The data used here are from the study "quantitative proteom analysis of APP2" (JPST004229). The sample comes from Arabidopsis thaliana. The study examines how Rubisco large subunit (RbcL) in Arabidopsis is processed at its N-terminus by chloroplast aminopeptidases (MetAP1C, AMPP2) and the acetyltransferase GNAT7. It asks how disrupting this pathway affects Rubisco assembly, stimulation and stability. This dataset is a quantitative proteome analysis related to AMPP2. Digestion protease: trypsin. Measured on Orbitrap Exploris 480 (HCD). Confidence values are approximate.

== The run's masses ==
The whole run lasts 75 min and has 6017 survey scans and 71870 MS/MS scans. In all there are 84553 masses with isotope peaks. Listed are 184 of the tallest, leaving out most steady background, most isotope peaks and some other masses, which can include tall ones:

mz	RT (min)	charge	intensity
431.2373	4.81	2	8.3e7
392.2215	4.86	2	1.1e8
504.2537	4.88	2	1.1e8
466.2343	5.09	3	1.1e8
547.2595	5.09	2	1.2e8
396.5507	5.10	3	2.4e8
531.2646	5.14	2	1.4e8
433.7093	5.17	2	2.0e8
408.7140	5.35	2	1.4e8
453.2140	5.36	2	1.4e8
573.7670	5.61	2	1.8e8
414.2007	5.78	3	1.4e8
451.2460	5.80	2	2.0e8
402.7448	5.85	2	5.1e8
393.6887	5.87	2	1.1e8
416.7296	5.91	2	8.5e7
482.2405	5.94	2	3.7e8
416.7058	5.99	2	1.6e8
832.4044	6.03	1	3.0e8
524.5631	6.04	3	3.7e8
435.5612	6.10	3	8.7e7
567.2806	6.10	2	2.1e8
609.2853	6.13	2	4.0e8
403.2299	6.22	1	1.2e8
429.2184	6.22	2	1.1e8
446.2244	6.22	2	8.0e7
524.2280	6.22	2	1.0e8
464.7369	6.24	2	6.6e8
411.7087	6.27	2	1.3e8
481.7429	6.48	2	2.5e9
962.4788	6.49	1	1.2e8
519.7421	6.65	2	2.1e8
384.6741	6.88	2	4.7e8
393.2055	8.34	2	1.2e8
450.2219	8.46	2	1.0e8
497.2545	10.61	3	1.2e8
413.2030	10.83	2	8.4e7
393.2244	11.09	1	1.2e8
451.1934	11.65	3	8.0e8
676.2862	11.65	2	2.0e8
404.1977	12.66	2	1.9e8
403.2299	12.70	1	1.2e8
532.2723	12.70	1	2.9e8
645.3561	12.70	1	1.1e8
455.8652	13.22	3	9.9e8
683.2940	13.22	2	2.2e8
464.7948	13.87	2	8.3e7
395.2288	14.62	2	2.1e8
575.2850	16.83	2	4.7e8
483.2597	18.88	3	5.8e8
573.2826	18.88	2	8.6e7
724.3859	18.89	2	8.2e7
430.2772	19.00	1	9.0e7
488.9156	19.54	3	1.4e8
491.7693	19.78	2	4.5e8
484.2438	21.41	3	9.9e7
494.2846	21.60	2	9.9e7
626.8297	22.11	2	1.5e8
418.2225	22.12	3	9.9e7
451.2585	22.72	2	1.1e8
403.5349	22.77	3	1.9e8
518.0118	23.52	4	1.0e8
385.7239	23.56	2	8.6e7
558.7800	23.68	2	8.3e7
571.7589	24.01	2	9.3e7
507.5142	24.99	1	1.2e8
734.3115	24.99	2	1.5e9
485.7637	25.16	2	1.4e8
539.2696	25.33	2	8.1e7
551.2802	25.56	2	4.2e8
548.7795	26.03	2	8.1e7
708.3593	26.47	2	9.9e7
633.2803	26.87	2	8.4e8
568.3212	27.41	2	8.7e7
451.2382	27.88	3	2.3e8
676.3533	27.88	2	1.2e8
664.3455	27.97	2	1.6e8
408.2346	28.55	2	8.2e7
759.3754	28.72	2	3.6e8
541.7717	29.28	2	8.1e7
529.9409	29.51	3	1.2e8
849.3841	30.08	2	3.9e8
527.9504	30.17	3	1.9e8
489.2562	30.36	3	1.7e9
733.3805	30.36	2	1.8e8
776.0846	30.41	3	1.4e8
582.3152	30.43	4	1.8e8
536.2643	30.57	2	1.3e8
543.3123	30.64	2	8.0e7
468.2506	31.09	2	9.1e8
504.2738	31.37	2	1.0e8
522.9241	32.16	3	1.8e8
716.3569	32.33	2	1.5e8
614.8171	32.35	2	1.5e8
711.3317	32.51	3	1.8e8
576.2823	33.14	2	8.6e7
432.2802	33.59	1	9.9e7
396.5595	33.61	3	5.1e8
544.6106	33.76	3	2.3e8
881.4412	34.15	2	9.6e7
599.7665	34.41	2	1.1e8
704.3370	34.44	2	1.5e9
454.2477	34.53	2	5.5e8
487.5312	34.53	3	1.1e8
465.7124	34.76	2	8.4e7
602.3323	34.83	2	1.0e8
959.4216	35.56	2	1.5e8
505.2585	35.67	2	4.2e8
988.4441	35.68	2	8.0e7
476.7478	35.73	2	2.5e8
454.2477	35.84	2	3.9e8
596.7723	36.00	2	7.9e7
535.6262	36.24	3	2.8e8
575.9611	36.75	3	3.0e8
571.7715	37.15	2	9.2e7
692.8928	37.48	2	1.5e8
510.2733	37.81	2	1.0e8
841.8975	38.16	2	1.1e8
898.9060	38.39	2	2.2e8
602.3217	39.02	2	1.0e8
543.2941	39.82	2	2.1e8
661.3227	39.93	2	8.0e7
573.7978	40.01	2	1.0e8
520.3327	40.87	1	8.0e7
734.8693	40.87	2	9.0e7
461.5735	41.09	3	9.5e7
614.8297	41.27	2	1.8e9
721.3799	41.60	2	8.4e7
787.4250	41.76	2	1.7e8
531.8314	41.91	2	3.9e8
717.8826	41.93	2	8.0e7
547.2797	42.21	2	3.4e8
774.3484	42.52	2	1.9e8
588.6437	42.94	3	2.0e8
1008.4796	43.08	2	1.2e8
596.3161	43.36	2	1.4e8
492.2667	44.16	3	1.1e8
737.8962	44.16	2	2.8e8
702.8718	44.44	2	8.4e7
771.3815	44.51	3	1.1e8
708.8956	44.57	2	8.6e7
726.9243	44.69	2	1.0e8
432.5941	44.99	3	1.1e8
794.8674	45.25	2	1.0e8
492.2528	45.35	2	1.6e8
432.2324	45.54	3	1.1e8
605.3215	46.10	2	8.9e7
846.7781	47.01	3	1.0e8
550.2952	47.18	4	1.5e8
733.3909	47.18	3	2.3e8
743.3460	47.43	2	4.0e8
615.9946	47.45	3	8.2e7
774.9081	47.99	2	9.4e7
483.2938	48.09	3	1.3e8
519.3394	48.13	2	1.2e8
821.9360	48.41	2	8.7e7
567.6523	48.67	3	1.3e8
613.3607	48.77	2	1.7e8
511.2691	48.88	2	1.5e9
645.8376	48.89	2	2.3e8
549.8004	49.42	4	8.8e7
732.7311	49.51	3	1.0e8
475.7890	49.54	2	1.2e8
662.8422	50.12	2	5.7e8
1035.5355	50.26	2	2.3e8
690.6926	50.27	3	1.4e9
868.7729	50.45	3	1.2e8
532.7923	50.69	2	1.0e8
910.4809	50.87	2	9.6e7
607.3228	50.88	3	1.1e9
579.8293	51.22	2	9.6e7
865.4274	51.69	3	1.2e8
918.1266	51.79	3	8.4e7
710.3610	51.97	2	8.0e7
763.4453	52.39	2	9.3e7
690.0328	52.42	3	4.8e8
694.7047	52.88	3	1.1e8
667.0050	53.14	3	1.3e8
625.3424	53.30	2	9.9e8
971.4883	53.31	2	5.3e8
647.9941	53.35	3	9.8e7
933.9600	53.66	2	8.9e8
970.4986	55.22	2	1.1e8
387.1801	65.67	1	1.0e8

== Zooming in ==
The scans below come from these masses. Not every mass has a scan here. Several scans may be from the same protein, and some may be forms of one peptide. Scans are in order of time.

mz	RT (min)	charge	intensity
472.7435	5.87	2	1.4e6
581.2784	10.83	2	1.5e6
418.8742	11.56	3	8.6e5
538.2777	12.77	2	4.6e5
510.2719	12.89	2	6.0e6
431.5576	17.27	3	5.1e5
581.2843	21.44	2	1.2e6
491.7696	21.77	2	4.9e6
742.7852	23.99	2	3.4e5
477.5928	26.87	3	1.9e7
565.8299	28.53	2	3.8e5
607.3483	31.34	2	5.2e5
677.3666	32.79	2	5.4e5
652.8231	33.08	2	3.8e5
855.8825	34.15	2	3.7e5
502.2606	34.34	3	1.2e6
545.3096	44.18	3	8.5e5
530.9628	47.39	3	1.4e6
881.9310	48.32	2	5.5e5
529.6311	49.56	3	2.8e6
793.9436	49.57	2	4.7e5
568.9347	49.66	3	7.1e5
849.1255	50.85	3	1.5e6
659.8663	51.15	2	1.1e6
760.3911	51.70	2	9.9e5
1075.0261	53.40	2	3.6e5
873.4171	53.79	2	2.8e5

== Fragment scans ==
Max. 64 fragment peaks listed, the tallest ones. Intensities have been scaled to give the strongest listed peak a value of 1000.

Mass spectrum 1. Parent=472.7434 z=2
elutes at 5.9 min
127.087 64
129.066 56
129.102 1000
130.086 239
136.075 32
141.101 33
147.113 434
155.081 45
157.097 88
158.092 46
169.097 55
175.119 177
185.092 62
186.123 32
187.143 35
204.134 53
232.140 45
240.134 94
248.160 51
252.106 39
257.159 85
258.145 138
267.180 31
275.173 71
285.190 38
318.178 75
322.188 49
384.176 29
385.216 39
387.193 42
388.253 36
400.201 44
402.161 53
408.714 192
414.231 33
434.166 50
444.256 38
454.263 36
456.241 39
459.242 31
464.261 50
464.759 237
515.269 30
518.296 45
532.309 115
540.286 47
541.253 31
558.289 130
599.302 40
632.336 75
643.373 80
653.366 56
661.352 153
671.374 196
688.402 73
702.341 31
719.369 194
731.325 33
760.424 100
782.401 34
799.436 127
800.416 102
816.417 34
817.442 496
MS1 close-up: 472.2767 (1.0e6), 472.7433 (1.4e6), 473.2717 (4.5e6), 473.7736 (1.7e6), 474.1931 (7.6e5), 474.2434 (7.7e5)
Candidates, best first:
#1 AGPSNSINGK, probability 99%
From: HXXXD-type acyl-transferase family protein (At3g50270, A0A384L9F6)
Matched peaks:
- y(1)-H2O, 129.102
- y(1), 147.113
- y(1)-NH3, 130.086
- y(7), 719.369
- y(8)(2+), 408.714
- y(6), 632.336
- y(3), 318.178
- b(2), 129.066
- y(2), 204.134
- y(5), 518.296
- y(8)-NH3(2+), 400.201
- y(8), 816.417
- y(4)-NH3, 414.231
- y(7)-NH3, 702.341
Probable co-eluting peptide: KGVEGSLQK (2+, m/z 473.27): b(2) 186.123, y(2) 275.173, b(3) 285.190, y(3) 388.253, y(5) 532.309, b(6) 558.289, y(6) 661.352, b(7) 671.374, y(7) 760.424, b(8) 799.436, y(8) 817.442

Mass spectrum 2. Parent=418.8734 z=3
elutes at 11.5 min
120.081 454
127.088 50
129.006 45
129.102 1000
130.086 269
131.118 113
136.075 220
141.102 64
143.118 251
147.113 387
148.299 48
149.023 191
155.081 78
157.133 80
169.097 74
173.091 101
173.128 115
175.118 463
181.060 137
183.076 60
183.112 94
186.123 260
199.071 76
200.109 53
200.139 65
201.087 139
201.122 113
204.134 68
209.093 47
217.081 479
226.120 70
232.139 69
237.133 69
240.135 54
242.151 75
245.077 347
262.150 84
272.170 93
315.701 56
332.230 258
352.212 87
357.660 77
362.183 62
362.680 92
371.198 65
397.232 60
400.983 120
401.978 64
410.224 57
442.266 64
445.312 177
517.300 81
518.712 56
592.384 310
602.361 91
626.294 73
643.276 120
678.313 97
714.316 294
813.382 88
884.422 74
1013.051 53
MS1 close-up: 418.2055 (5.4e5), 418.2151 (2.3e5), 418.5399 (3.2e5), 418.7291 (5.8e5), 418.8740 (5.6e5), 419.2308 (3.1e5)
Candidates, best first:
#1 LQEAVADEHSR, probability 99%
From: Uncharacterized protein AT4g30990 (F6I18.100, O65551)
Matched peaks:
- y(1), 175.118
- y(6), 714.316
- y(5), 643.276
- y(7), 813.382
- y(2), 262.150
- y(6)(2+), 357.660
- b(2), 242.151
- y(8), 884.422
- b(3), 371.198
- y(3)(2+), 200.109

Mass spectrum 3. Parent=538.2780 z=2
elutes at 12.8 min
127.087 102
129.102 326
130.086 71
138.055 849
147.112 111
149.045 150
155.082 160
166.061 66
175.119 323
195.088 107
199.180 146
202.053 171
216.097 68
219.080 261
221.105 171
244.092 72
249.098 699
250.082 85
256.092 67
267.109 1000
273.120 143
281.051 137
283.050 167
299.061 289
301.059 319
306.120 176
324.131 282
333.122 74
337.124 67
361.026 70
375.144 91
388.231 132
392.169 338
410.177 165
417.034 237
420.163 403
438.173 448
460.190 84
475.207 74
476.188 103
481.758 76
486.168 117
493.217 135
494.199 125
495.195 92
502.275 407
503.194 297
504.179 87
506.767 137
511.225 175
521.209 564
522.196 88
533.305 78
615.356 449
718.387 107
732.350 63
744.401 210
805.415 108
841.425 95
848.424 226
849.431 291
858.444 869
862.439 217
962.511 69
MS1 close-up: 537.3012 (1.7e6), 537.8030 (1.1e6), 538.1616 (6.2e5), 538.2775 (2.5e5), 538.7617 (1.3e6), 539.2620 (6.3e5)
Candidates, best first:
#1 GGVGSGQSTGLR, probability 90%
From: Probable galacturonosyltransferase 9 (GAUT9, Q9FWA4)
Matched peaks:
- y(1), 175.119
- y(9), 862.439
- y(8), 805.415
- y(7), 718.387
- y(5), 533.305

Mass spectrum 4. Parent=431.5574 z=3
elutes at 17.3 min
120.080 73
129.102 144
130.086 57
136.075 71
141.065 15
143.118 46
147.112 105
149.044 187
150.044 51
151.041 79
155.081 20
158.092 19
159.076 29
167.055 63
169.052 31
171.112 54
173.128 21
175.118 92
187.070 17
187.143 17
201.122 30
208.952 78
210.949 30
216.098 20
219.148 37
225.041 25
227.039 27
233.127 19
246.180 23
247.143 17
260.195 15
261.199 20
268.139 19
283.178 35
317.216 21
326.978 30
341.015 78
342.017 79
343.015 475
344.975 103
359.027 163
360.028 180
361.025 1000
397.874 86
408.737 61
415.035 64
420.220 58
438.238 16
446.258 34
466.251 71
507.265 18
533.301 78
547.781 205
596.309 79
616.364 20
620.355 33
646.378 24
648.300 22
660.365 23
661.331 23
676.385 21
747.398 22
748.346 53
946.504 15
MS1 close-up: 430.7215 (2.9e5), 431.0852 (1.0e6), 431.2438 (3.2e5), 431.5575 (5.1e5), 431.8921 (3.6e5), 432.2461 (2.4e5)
Candidates, best first:
#1 TPYDRPTTSVR, probability 90%
From: Nuclear pore complex protein NUP1 (NUP1, Q9CAF4)
Matched peaks:
- y(9)(2+), 547.781
- y(1), 175.118
- y(10)(3+), 397.874
- y(10)(2+), 596.309
- immonium Y, 136.075
- y(8)(2+), 466.251
- y(7)(2+), 408.737
- a(2), 171.112
- y(6), 660.365
- y(1)-NH3, 158.092

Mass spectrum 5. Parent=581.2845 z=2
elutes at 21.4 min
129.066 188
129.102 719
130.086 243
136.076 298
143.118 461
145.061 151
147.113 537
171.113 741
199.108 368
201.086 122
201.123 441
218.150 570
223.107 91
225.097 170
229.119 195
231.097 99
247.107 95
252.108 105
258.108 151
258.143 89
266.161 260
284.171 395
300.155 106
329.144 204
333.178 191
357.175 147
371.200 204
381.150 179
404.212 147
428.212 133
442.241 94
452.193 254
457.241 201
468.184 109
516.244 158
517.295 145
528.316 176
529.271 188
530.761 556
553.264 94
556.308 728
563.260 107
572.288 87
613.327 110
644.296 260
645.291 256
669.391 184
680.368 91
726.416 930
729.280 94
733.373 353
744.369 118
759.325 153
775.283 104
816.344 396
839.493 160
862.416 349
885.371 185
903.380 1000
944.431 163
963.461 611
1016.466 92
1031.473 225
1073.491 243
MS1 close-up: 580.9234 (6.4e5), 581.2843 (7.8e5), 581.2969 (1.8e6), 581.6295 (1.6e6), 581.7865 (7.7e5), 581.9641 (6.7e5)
Candidates, best first:
#1 TPTESELADAK, probability 99%
From: MGS-like domain-containing protein (At2g35040, A0A5S9X4B6)
Matched peaks:
- a(2), 171.113
- y(1)-H2O, 129.102
- y(9), 963.461
- y(2), 218.150
- y(10)(2+), 530.761
- y(1), 147.113
- y(2)-NH3, 201.123
- b(2), 199.108
- y(7), 733.373
- y(8), 862.416
- y(1)-NH3, 130.086
- y(3), 333.178
- ADA internal, 258.108
- y(4), 404.212
- y(5), 517.295
- b(3), 300.155

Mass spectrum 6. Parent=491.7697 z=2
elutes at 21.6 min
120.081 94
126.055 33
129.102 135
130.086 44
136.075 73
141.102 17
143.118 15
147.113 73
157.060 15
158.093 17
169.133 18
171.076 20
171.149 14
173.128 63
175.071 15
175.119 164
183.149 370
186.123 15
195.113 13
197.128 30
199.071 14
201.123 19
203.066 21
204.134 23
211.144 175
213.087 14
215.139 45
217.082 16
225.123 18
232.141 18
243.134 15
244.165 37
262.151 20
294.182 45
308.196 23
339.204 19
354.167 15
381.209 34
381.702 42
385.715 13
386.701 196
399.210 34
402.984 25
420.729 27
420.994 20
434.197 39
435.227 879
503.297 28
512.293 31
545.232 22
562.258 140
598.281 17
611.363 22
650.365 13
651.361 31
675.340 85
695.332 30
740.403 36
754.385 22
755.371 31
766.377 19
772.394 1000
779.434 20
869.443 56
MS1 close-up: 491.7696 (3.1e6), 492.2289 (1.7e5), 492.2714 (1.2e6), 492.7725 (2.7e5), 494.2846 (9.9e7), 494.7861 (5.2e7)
Candidates, best first:
#1 LPPIQSGDR, probability 99%
From: Small ribosomal subunit protein bS18c (rps18, P56807)
Matched peaks:
- y(7), 772.394
- y(8)(2+), 435.227
- a(2), 183.149
- y(7)(2+), 386.701
- b(2), 211.144
- y(1), 175.119
- y(5), 562.258
- y(6), 675.340
- y(8), 869.443
- y(4), 434.197
- y(7)-NH3, 755.371
- b(3), 308.196
- y(7)-H2O, 754.385
- y(5)-NH3, 545.232
- PIQ internal, 339.204
- y(1)-NH3, 158.093
- PIQSGD internal, 598.281
- PP internal, 195.113

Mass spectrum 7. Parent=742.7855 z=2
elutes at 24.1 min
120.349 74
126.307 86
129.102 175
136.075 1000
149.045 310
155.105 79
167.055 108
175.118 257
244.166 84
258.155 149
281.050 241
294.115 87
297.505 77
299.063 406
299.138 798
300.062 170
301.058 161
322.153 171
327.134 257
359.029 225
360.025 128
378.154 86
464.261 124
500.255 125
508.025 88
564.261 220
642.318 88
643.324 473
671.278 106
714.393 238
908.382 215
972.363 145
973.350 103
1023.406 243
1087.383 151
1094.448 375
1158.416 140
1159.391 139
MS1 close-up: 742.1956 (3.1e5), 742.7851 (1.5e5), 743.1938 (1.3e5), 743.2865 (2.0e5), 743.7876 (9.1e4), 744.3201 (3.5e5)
Candidates, best first:
#1 YYADGEDAYDM[Oxidation]R, probability 99%
From: N-terminal acetyltransferase A complex catalytic subunit NAA10 (NAA10, Q9FKI4)
Matched peaks:
- immonium Y, 136.075
- a(2), 299.138
- y(1), 175.118
- b(2), 327.134
- y(2), 322.153
- y(9), 1087.383
- y(2)-CH4SO, 258.155
- y(8), 972.363
- y(10), 1158.416
- y(5), 671.278

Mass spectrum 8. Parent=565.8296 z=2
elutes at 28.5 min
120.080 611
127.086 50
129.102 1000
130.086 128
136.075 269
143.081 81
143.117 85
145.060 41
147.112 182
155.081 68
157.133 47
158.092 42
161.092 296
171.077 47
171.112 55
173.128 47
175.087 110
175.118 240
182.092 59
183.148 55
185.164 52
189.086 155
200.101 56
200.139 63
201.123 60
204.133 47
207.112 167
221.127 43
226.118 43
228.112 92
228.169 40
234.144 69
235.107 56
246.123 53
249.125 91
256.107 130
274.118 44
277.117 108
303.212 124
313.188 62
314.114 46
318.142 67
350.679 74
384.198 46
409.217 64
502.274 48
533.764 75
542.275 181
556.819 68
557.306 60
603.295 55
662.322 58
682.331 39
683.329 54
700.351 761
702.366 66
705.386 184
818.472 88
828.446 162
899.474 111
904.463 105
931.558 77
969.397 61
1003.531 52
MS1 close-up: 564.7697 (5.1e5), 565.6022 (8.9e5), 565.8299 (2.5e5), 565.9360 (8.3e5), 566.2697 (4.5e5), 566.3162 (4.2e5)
Candidates, best first:
#1 QALISLSDKR, probability 99%
From: MGS-like domain-containing protein (At2g35040, A0A5S9X4B6)
Matched peaks:
- y(1), 175.118
- y(6), 705.386
- b(8), 828.446
- y(2), 303.212
- y(7), 818.472
- y(8), 931.558
- precursor-H2O(2+), 556.819
- b(3), 313.188
- precursor-NH3(2+), 557.306
- b(2)-H2O, 182.092
- b(2), 200.101
- y(1)-NH3, 158.092

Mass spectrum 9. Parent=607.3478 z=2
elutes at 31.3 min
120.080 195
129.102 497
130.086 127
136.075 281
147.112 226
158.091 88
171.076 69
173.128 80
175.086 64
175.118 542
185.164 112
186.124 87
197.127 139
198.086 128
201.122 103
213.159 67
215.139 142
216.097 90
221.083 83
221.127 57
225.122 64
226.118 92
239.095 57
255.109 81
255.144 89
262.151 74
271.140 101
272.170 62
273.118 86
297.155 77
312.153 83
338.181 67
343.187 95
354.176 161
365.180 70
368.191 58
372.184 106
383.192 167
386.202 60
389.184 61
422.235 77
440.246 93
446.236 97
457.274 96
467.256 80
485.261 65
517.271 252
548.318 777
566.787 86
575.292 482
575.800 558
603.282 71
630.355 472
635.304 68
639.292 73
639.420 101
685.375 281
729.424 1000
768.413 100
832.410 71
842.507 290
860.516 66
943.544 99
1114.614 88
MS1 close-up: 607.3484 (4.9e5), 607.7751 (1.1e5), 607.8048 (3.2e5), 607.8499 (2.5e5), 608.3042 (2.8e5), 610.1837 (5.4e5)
Candidates, best first:
#1 VGNTIVIASSPR, probability 99%
From: HXXXD-type acyl-transferase family protein (At3g50270, A0A384L9F6)
Matched peaks:
- y(7), 729.424
- y(1), 175.118
- a(2), 129.102
- y(6), 630.355
- y(8), 842.507
- y(5), 517.271
- b(4)-H2O, 354.176
- b(4), 372.184
- b(3), 271.140
- y(9), 943.544
- y(4), 446.236
- y(2)-NH3, 255.144
- y(1)-NH3, 158.091
- y(11), 1114.614
- GNT internal, 273.118
- GNT-H2O internal, 255.109
- b(5)-H2O, 467.256
- y(2), 272.170
- GNTI internal, 386.202

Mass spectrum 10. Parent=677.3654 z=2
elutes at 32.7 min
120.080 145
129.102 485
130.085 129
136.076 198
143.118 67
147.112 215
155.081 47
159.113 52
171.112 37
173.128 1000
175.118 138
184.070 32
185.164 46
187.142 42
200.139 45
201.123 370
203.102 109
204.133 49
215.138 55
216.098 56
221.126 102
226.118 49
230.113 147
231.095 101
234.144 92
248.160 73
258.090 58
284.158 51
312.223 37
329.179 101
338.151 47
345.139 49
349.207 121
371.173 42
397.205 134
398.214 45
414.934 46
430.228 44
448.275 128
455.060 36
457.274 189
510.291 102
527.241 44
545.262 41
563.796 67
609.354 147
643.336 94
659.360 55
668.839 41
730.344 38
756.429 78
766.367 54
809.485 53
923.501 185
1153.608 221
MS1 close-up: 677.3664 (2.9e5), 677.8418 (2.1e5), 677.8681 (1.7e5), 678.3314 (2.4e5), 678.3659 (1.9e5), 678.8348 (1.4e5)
Candidates, best first:
#1 TVTENTVVIYSK, probability 99%
From: Glutaredoxin-C5, chloroplastic (GRXC5, Q8GWS0)
Matched peaks:
- a(2), 173.128
- y(1)-H2O, 129.102
- b(2), 201.123
- y(10), 1153.608
- y(1), 147.112
- immonium Y, 136.076
- y(5), 609.354
- y(3), 397.205
- y(1)-NH3, 130.085
- TE-CO internal, 203.102
- y(4), 510.291
- TE internal, 231.095
- y(2), 234.144
- NT internal, 216.098
- b(3)-H2O, 284.158
- TEN internal, 345.139
- b(5)-H2O, 527.241

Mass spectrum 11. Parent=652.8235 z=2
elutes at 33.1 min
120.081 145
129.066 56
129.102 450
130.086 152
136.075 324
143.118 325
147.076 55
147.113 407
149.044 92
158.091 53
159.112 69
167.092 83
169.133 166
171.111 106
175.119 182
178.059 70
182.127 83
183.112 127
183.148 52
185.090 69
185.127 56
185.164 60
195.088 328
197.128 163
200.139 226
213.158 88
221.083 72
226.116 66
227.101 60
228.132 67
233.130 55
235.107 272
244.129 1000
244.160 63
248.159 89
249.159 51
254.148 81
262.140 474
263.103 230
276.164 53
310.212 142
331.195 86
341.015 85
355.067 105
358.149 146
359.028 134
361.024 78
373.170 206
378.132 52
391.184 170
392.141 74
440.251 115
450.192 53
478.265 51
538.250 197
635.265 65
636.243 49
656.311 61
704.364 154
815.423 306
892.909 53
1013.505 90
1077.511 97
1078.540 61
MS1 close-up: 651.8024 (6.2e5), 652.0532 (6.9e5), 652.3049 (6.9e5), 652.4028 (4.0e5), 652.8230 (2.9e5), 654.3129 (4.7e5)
Candidates, best first:
#1 QVPLM[Oxidation]DEIDTK, probability 90%
From: Syntaxin-71 (SYP71, Q9SF29)
Matched peaks:
- y(1)-H2O, 129.102
- y(1), 147.113
- a(2), 200.139
- y(1)-NH3, 130.086
- y(9), 1077.511
- y(2), 248.159
- b(2), 228.132

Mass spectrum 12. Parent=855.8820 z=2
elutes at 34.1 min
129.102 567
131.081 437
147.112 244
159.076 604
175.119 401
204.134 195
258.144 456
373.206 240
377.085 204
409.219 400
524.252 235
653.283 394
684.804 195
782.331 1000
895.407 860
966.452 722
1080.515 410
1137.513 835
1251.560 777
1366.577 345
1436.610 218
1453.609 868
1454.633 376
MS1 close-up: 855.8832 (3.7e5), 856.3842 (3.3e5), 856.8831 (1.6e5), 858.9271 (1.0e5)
Candidates, best first:
#1 SAVSDNGNALEEDSFR, probability 99%
From: Probable galacturonosyltransferase 9 (GAUT9, Q9FWA4)
Matched peaks:
- y(6), 782.331
- y(13), 1453.609
- y(7), 895.407
- y(10), 1137.513
- y(11), 1251.560
- y(8), 966.452
- b(2), 159.076
- b(3), 258.144
- a(2), 131.081
- y(1), 175.119
- y(3), 409.219
- y(5), 653.283
- y(12), 1366.577
- y(4), 524.252

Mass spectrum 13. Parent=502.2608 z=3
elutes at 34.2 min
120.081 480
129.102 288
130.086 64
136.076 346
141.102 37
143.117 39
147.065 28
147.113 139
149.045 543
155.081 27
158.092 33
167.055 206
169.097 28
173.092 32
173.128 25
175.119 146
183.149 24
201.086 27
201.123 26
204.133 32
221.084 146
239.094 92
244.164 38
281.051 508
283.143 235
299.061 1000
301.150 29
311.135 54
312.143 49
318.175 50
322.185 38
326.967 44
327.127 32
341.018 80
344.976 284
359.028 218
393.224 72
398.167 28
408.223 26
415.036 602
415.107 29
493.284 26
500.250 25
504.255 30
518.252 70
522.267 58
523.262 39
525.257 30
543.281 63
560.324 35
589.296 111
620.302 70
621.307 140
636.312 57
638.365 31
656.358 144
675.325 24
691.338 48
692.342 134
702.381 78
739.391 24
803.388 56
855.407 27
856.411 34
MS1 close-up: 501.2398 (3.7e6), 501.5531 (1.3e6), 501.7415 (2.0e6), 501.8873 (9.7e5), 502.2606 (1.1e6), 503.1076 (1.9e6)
Candidates, best first:
#1 KGDLELM[Oxidation]LAEANGK, probability 99%
From: Glutaredoxin-C5, chloroplastic (GRXC5, Q8GWS0)
Matched peaks:
- y(1)-H2O, 129.102
- b(3)-H2O, 283.143
- b(6), 656.358
- y(1), 147.113
- y(6), 589.296
- y(7), 702.381
- y(5), 518.252
- y(1)-NH3, 130.086
- b(5), 543.281
- b(7), 803.388
- y(3), 318.175
- y(2), 204.133
- b(5)-H2O, 525.257
- b(3), 301.150
- b(2)-NH3, 169.097
- y(5)-H2O, 500.250
- b(7)-CH4SO, 739.391

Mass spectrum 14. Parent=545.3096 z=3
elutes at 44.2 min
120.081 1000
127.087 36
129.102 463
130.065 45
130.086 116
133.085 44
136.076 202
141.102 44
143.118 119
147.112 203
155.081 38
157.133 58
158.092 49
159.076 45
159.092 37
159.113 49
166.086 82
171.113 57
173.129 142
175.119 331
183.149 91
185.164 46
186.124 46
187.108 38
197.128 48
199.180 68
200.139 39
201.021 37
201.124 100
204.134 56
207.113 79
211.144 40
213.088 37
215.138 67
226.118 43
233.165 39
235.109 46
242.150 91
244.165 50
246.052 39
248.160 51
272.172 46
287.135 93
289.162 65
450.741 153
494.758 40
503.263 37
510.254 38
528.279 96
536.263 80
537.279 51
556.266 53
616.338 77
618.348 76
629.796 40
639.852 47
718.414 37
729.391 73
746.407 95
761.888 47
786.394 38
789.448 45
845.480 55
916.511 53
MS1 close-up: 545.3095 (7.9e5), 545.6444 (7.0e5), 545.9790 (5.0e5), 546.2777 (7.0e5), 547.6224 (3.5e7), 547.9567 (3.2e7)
Candidates, best first:
#1 LKDTIFAVQEQLTK, probability 90%
From: Probable galacturonosyltransferase 9 (GAUT9, Q9FWA4)
Matched peaks:
- immonium F, 120.081
- y(1)-H2O, 129.102
- y(1), 147.112
- y(1)-NH3, 130.086
- y(6), 746.407
- y(5), 618.348
- y(6)-NH3, 729.391
- y(7), 845.480
- y(8), 916.511
- y(2), 248.160
- b(7), 789.448
- b(6), 718.414

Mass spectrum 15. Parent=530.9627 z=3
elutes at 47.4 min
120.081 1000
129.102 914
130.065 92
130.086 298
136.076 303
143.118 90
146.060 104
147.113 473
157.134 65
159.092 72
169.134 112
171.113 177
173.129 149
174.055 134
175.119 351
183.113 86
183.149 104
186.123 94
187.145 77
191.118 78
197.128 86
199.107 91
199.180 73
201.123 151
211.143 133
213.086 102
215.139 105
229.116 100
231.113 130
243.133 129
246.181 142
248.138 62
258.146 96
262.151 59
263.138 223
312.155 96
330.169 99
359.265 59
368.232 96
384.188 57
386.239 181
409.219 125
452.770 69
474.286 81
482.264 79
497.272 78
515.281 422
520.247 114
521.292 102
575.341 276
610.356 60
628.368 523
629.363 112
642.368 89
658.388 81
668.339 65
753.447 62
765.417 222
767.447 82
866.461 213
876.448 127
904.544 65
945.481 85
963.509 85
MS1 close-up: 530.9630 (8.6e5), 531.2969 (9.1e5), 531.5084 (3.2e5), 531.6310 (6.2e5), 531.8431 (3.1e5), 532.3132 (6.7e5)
Candidates, best first:
#1 SGKIELPTW[Trp->Kynurenin]TDIVK, probability 90%
From: Small ribosomal subunit protein eS19z (RPS19A, Q9SGA6)
Matched peaks:
- y(1)-H2O, 129.102
- b(6), 628.368
- y(1), 147.113
- b(5), 515.281
- y(1)-NH3, 130.086
- y(5), 575.341
- y(6), 765.417
- y(7), 866.461
- b(4), 386.239
- y(2), 246.181
- b(5)(2+), 258.146
- b(4)-H2O, 368.232
- y(8), 963.509
- y(4), 474.286
- y(8)(2+), 482.264
- b(5)-H2O, 497.272
- immonium W, 159.092
- b(6)-H2O, 610.356
- y(3), 359.265

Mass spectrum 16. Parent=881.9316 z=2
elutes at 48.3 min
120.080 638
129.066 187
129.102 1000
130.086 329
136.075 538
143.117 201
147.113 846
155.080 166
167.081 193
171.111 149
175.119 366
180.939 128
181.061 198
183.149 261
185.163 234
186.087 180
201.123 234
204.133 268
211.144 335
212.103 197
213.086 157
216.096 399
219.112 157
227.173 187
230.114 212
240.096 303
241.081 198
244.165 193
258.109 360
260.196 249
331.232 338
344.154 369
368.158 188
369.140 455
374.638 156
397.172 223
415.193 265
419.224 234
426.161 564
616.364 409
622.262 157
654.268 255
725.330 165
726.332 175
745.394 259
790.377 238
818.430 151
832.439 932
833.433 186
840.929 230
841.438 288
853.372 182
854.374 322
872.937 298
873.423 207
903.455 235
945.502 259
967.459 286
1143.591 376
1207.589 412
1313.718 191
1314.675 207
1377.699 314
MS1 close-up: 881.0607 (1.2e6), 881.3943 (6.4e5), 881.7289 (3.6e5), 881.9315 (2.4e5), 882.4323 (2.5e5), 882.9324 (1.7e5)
Candidates, best first:
#1 QEQGLDM[Oxidation]ISEGLDALK, probability 99%
From: Syntaxin-71 (SYP71, Q9SF29)
Matched peaks:
- y(1)-H2O, 129.102
- y(8), 832.439
- y(1), 147.113
- b(4)-NH3, 426.161
- b(3)-NH3, 369.140
- y(11), 1207.589
- y(6), 616.364
- y(11)-CH4SO, 1143.591
- b(2), 258.109
- y(3), 331.232
- y(1)-NH3, 130.086
- y(13), 1377.699
- b(2)-H2O, 240.096
- precursor-H2O(2+), 872.937
- b(6)-NH3, 654.268
- y(2), 260.196
- a(2), 230.114
- precursor-NH3(2+), 873.423
- b(2)-NH3, 241.081
- b(3)-H2O, 368.158
Probable co-eluting peptide: SQQAFGYSSEDVQM[Oxidation]VIESM[Oxidation]ASQGK (3+, m/z 880.39): y(2) 204.133, b(2) 216.096, b(3) 344.154, b(4) 415.193, y(4) 419.224, y(8) 853.372

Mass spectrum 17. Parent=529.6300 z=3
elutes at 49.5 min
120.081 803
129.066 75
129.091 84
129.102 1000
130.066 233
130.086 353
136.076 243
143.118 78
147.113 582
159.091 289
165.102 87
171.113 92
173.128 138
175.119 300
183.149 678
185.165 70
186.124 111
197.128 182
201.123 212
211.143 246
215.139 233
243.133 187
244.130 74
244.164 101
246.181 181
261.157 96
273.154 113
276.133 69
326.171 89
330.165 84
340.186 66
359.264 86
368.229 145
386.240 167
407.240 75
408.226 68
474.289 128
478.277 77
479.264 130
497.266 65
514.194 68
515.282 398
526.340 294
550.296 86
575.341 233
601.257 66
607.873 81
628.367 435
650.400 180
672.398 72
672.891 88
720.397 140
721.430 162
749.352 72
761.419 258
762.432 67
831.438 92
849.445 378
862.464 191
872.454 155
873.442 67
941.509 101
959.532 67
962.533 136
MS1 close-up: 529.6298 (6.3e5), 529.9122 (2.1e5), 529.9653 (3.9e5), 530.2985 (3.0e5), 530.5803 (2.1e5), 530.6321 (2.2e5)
Compared with scan 15, this peptide measures about 4.00 Da lighter. Shared peaks include that scan's b(4), b(5), b(6), y(1), y(2), y(3), y(4) and y(5). Shifted by that mass: scan 15's y(6) to 761.419, y(7) to 862.464, y(8) to 959.532.
Candidates, best first:
#1 SGKIELPTWTDIVK, probability 99%
From: Small ribosomal subunit protein eS19z (RPS19A, Q9SGA6)
Matched peaks:
- y(1)-H2O, 129.102
- y(1), 147.113
- b(6), 628.367
- b(5), 515.282
- y(1)-NH3, 130.086
- immonium W, 159.091
- y(6), 761.419
- y(5), 575.341
- y(7), 862.464
- y(2), 246.181
- b(4), 386.240
- b(4)-H2O, 368.229
- y(4), 474.289
- b(3), 273.154
- y(8)-H2O, 941.509
- y(3), 359.264
- TDI internal, 330.165
- y(8), 959.532
- PTWTD internal, 601.257
- ELP internal, 340.186
- b(5)-H2O, 497.266

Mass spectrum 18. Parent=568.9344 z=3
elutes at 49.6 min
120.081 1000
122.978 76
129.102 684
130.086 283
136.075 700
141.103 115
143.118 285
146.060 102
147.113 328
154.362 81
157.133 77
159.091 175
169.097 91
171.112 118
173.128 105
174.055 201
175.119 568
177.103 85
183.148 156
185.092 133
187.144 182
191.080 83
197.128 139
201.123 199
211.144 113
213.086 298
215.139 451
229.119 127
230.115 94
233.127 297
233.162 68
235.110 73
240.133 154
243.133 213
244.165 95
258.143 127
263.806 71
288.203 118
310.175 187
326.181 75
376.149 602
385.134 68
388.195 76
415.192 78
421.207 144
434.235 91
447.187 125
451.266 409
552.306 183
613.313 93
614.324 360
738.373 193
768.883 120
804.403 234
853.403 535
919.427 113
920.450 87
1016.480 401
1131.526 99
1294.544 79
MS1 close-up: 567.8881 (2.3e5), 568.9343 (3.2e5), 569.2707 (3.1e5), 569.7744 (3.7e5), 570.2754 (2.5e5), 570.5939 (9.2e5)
Candidates, best first:
#1 ELAPYDPDW[Trp->Kynurenin]YYIR, probability 90%
From: Small ribosomal subunit protein eS19z (RPS19A, Q9SGA6) (or a close relative)
Matched peaks:
- immonium Y, 136.075
- PYD internal, 376.149
- y(1), 175.119
- a(2), 215.139
- y(3), 451.266
- y(7), 1016.480
- y(4), 614.324
- y(5), 804.403
- b(2), 243.133
- immonium W, 159.091
- APYD internal, 447.187
- y(2), 288.203
- y(6), 919.427
- y(3)-NH3, 434.235

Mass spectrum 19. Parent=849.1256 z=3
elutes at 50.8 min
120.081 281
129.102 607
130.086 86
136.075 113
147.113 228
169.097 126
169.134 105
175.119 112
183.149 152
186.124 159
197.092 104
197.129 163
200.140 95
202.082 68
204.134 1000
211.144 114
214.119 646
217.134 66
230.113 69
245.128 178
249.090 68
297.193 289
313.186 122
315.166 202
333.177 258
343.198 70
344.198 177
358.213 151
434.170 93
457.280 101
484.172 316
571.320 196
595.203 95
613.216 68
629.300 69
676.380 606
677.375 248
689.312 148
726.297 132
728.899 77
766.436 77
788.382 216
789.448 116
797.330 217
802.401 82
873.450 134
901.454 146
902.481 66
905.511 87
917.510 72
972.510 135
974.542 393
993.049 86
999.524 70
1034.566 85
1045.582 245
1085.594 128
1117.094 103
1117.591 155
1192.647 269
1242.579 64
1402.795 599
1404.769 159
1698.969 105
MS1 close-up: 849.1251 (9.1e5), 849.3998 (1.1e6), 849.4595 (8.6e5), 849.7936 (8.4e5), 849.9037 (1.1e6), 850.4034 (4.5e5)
Candidates, best first:
#1 VNVTM[Oxidation]SAQPAKPIFAGQLPFGLSR, probability 99%
From: Fe-S cluster assembly factor HCF101, chloroplastic (HCF101, Q6STH5)
Matched peaks:
- b(2), 214.119
- y(6), 676.380
- y(13), 1402.795
- y(9), 974.542
- PAK internal, 297.193
- immonium F, 120.081
- y(11), 1192.647
- b(13)(2+), 677.375
- y(10), 1045.582
- NVT internal, 315.166
- y(2)-NH3, 245.128
- a(2), 186.124
- y(21)(2+) 13C, 1117.591
- y(3)-NH3, 358.213
- b(3), 313.186
- y(7), 789.448
- y(1), 175.119
- y(16), 1698.969
- b(2)-NH3, 197.092
- y(21)(2+), 1117.094
- M[Oxidation]SAQ internal, 434.170
- y(17)-NH3(2+), 905.511
- y(19)(2+), 993.049
- y(8), 917.510

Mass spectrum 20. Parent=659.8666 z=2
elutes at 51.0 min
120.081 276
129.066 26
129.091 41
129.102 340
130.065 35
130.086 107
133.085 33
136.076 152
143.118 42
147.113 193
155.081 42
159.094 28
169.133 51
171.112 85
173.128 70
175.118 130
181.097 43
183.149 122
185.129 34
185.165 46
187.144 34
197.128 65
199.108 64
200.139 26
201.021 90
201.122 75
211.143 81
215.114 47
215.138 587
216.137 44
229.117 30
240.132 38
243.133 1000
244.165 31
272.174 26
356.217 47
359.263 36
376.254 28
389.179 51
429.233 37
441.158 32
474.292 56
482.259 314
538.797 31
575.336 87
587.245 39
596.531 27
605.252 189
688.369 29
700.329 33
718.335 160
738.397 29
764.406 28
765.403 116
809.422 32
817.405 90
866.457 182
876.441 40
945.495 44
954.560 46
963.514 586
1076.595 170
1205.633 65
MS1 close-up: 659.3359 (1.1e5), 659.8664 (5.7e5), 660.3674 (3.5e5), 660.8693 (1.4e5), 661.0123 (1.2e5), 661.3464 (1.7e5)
Against scan 15, this peptide measures about 272.15 Da lighter. The peaks in common include that scan's y(1), y(3), y(4), y(5), y(6), y(7), y(8) and y(8)(2+). Moved by the same mass: that scan's b(5) to 243.133 (b(2) here), b(6) to 356.217 (b(3) here).
Candidates, best first:
#1 IELPTW[Trp->Kynurenin]TDIVK, probability 90%
From: Small ribosomal subunit protein eS19z (RPS19A, Q9SGA6)
Matched peaks:
- b(2), 243.133
- a(2), 215.138
- y(8), 963.514
- y(1)-H2O, 129.102
- y(8)(2+), 482.259
- y(1), 147.113
- PTW[Trp->Kynurenin]TD internal, 605.252
- y(7), 866.457
- y(9), 1076.595
- PTW[Trp->Kynurenin]TDI internal, 718.335
- LP-CO internal, 183.149
- y(6), 765.403
- y(1)-NH3, 130.086
- y(5), 575.336
- PT-CO internal, 171.112
- LP internal, 211.143
- DI-CO internal, 201.122
- y(10), 1205.633
- PT internal, 199.108
- y(4), 474.292
- PTW[Trp->Kynurenin] internal, 389.179
- b(3), 356.217
- y(8)-H2O, 945.495
- PT-H2O internal, 181.097
- TDIV internal, 429.233
- y(3), 359.263
- y(9)(2+), 538.797
- DI internal, 229.117
- immonium W, 159.094

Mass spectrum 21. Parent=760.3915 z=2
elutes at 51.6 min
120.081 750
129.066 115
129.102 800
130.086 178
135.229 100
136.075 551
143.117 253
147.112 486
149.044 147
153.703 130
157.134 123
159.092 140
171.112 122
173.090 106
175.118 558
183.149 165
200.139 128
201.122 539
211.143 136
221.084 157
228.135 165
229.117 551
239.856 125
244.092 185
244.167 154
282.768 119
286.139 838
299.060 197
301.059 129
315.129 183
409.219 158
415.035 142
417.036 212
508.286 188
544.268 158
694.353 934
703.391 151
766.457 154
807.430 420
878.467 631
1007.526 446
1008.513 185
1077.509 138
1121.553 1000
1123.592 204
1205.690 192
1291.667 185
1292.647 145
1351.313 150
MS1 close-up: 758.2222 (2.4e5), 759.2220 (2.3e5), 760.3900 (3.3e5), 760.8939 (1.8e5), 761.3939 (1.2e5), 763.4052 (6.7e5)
Candidates, best first:
#1 DLGINEALGEVSFR, probability 99%
From: Fe-S cluster assembly factor HCF101, chloroplastic (HCF101, Q6STH5)
Matched peaks:
- y(10), 1121.553
- y(6), 694.353
- b(3), 286.139
- immonium F, 120.081
- y(8), 878.467
- y(1), 175.118
- b(2), 229.117
- a(2), 201.122
- y(9), 1007.526
- y(7), 807.430
- LG-CO internal, 143.117
- y(4), 508.286
- NE internal, 244.092
- y(12), 1291.667
- NEA internal, 315.129
- IN internal, 228.135
- y(3), 409.219
- IN-CO internal, 200.139
- LG internal, 171.112

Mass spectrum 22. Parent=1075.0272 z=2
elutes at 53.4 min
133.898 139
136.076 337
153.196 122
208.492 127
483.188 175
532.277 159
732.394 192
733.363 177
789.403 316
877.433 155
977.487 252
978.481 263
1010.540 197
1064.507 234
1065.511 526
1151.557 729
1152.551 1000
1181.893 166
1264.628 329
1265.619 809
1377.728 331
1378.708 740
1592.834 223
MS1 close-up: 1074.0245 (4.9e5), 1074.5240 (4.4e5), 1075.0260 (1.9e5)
Candidates, best first:
#1 EDKSM[Oxidation]SITRSLLFDFTDK, probability 60%
From: Uncharacterized protein (At3g51230, A0A384K8W9), if the peptide is right
Matched peaks:
- b(10) 13C, 1152.551
- b(10), 1151.557
- b(12), 1377.728
- b(11), 1264.628
- b(9), 1064.507

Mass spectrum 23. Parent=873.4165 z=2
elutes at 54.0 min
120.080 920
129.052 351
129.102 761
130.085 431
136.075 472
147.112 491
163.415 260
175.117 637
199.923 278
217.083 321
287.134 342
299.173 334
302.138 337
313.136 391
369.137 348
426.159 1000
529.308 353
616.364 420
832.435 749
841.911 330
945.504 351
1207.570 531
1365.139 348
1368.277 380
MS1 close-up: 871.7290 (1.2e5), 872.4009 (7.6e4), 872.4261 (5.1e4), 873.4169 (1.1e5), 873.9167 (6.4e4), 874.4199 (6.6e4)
Relative to scan 16, the neutral mass is about 17.03 Da lighter. Recurring here: that scan's y(1), y(6), y(8) and y(11).
Candidates, best first:
#1 [Gln->pyro-Glu]-QEQGLDM[Oxidation]ISEGLDALK, probability 90%
From: Syntaxin-71 (SYP71, Q9SF29)
Matched peaks:
- b(4), 426.159
- y(1)-H2O, 129.102
- y(8), 832.435
- y(11), 1207.570
- y(1), 147.112
- y(1)-NH3, 130.085
- y(6), 616.364
- b(3), 369.137

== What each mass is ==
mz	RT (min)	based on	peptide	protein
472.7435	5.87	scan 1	AGPSNSINGK	HXXXD-type acyl-transferase family protein (A0A384L9F6)
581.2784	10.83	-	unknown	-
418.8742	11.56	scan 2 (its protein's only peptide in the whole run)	LQEAVADEHSR	F6I18.100 (rests on one peptide)
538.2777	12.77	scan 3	GGVGSGQSTGLR	GAUT9
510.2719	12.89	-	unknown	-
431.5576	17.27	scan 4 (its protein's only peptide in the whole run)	TPYDRPTTSVR	NUP1 (rests on one peptide)
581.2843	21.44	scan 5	TPTESELADAK	MGS-like domain-containing protein (A0A5S9X4B6)
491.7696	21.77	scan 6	LPPIQSGDR	rps18
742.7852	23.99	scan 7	YYADGEDAYDM[Oxidation]R	NAA10
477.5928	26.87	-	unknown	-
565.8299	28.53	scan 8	QALISLSDKR	MGS-like domain-containing protein (A0A5S9X4B6)
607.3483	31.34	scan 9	VGNTIVIASSPR	HXXXD-type acyl-transferase family protein (A0A384L9F6)
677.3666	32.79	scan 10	TVTENTVVIYSK	GRXC5
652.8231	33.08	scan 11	QVPLM[Oxidation]DEIDTK	SYP71
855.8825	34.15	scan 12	SAVSDNGNALEEDSFR	GAUT9
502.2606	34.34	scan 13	KGDLELM[Oxidation]LAEANGK	GRXC5
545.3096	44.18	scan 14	LKDTIFAVQEQLTK	GAUT9
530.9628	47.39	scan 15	SGKIELPTW[Trp->Kynurenin]TDIVK	RPS19A
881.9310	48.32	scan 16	QEQGLDM[Oxidation]ISEGLDALK	SYP71
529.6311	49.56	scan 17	SGKIELPTWTDIVK	RPS19A
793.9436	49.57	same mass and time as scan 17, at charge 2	SGKIELPTWTDIVK	RPS19A
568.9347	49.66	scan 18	ELAPYDPDW[Trp->Kynurenin]YYIR	RPS19A (or a close relative)
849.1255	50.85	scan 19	VNVTM[Oxidation]SAQPAKPIFAGQLPFGLSR	HCF101
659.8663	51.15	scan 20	IELPTW[Trp->Kynurenin]TDIVK	RPS19A
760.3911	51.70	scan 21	DLGINEALGEVSFR	HCF101
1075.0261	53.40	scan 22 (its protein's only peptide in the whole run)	EDKSM[Oxidation]SITRSLLFDFTDK (uncertain)	Uncharacterized protein (A0A384K8W9), if the peptide is right (rests on one peptide)
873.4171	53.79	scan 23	[Gln->pyro-Glu]-QEQGLDM[Oxidation]ISEGLDALK	SYP71

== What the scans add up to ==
- Scans 1 and 9: 2 peptides of HXXXD-type acyl-transferase family protein (At3g50270, A0A384L9F6). These scans cover residues 373-384 and 402-411 of its 450 residues.
- Scans 3, 12 and 14: 3 peptides of Probable galacturonosyltransferase 9 (GAUT9, Q9FWA4). These scans cover residues 10-21, 136-151 and 184-197 of its 561 residues.
- Scans 5 and 8: 2 peptides of MGS-like domain-containing protein (At2g35040, A0A5S9X4B6). These scans cover residues 73-82 and 476-486 of its 596 residues.
- Scans 10 and 13: 2 peptides of Glutaredoxin-C5, chloroplastic (GRXC5, Q8GWS0). These scans cover residues 76-87 and 157-170 of its 174 residues.
- Scans 11, 16 and 23: 2 peptides of Syntaxin-71 (SYP71, Q9SF29). These scans cover residues 178-193 and 206-216 of its 266 residues.
- Scans 15, 17, 18 and 20: 3 peptides of Small ribosomal subunit protein eS19z (RPS19A, Q9SGA6). These scans cover residues 26-39 and 45-57 of its 143 residues. 1 of the peptides could also come from a close relative.
- Scans 19 and 21: 2 peptides of Fe-S cluster assembly factor HCF101, chloroplastic (HCF101, Q6STH5). These scans cover residues 107-120 and 151-174 of its 532 residues.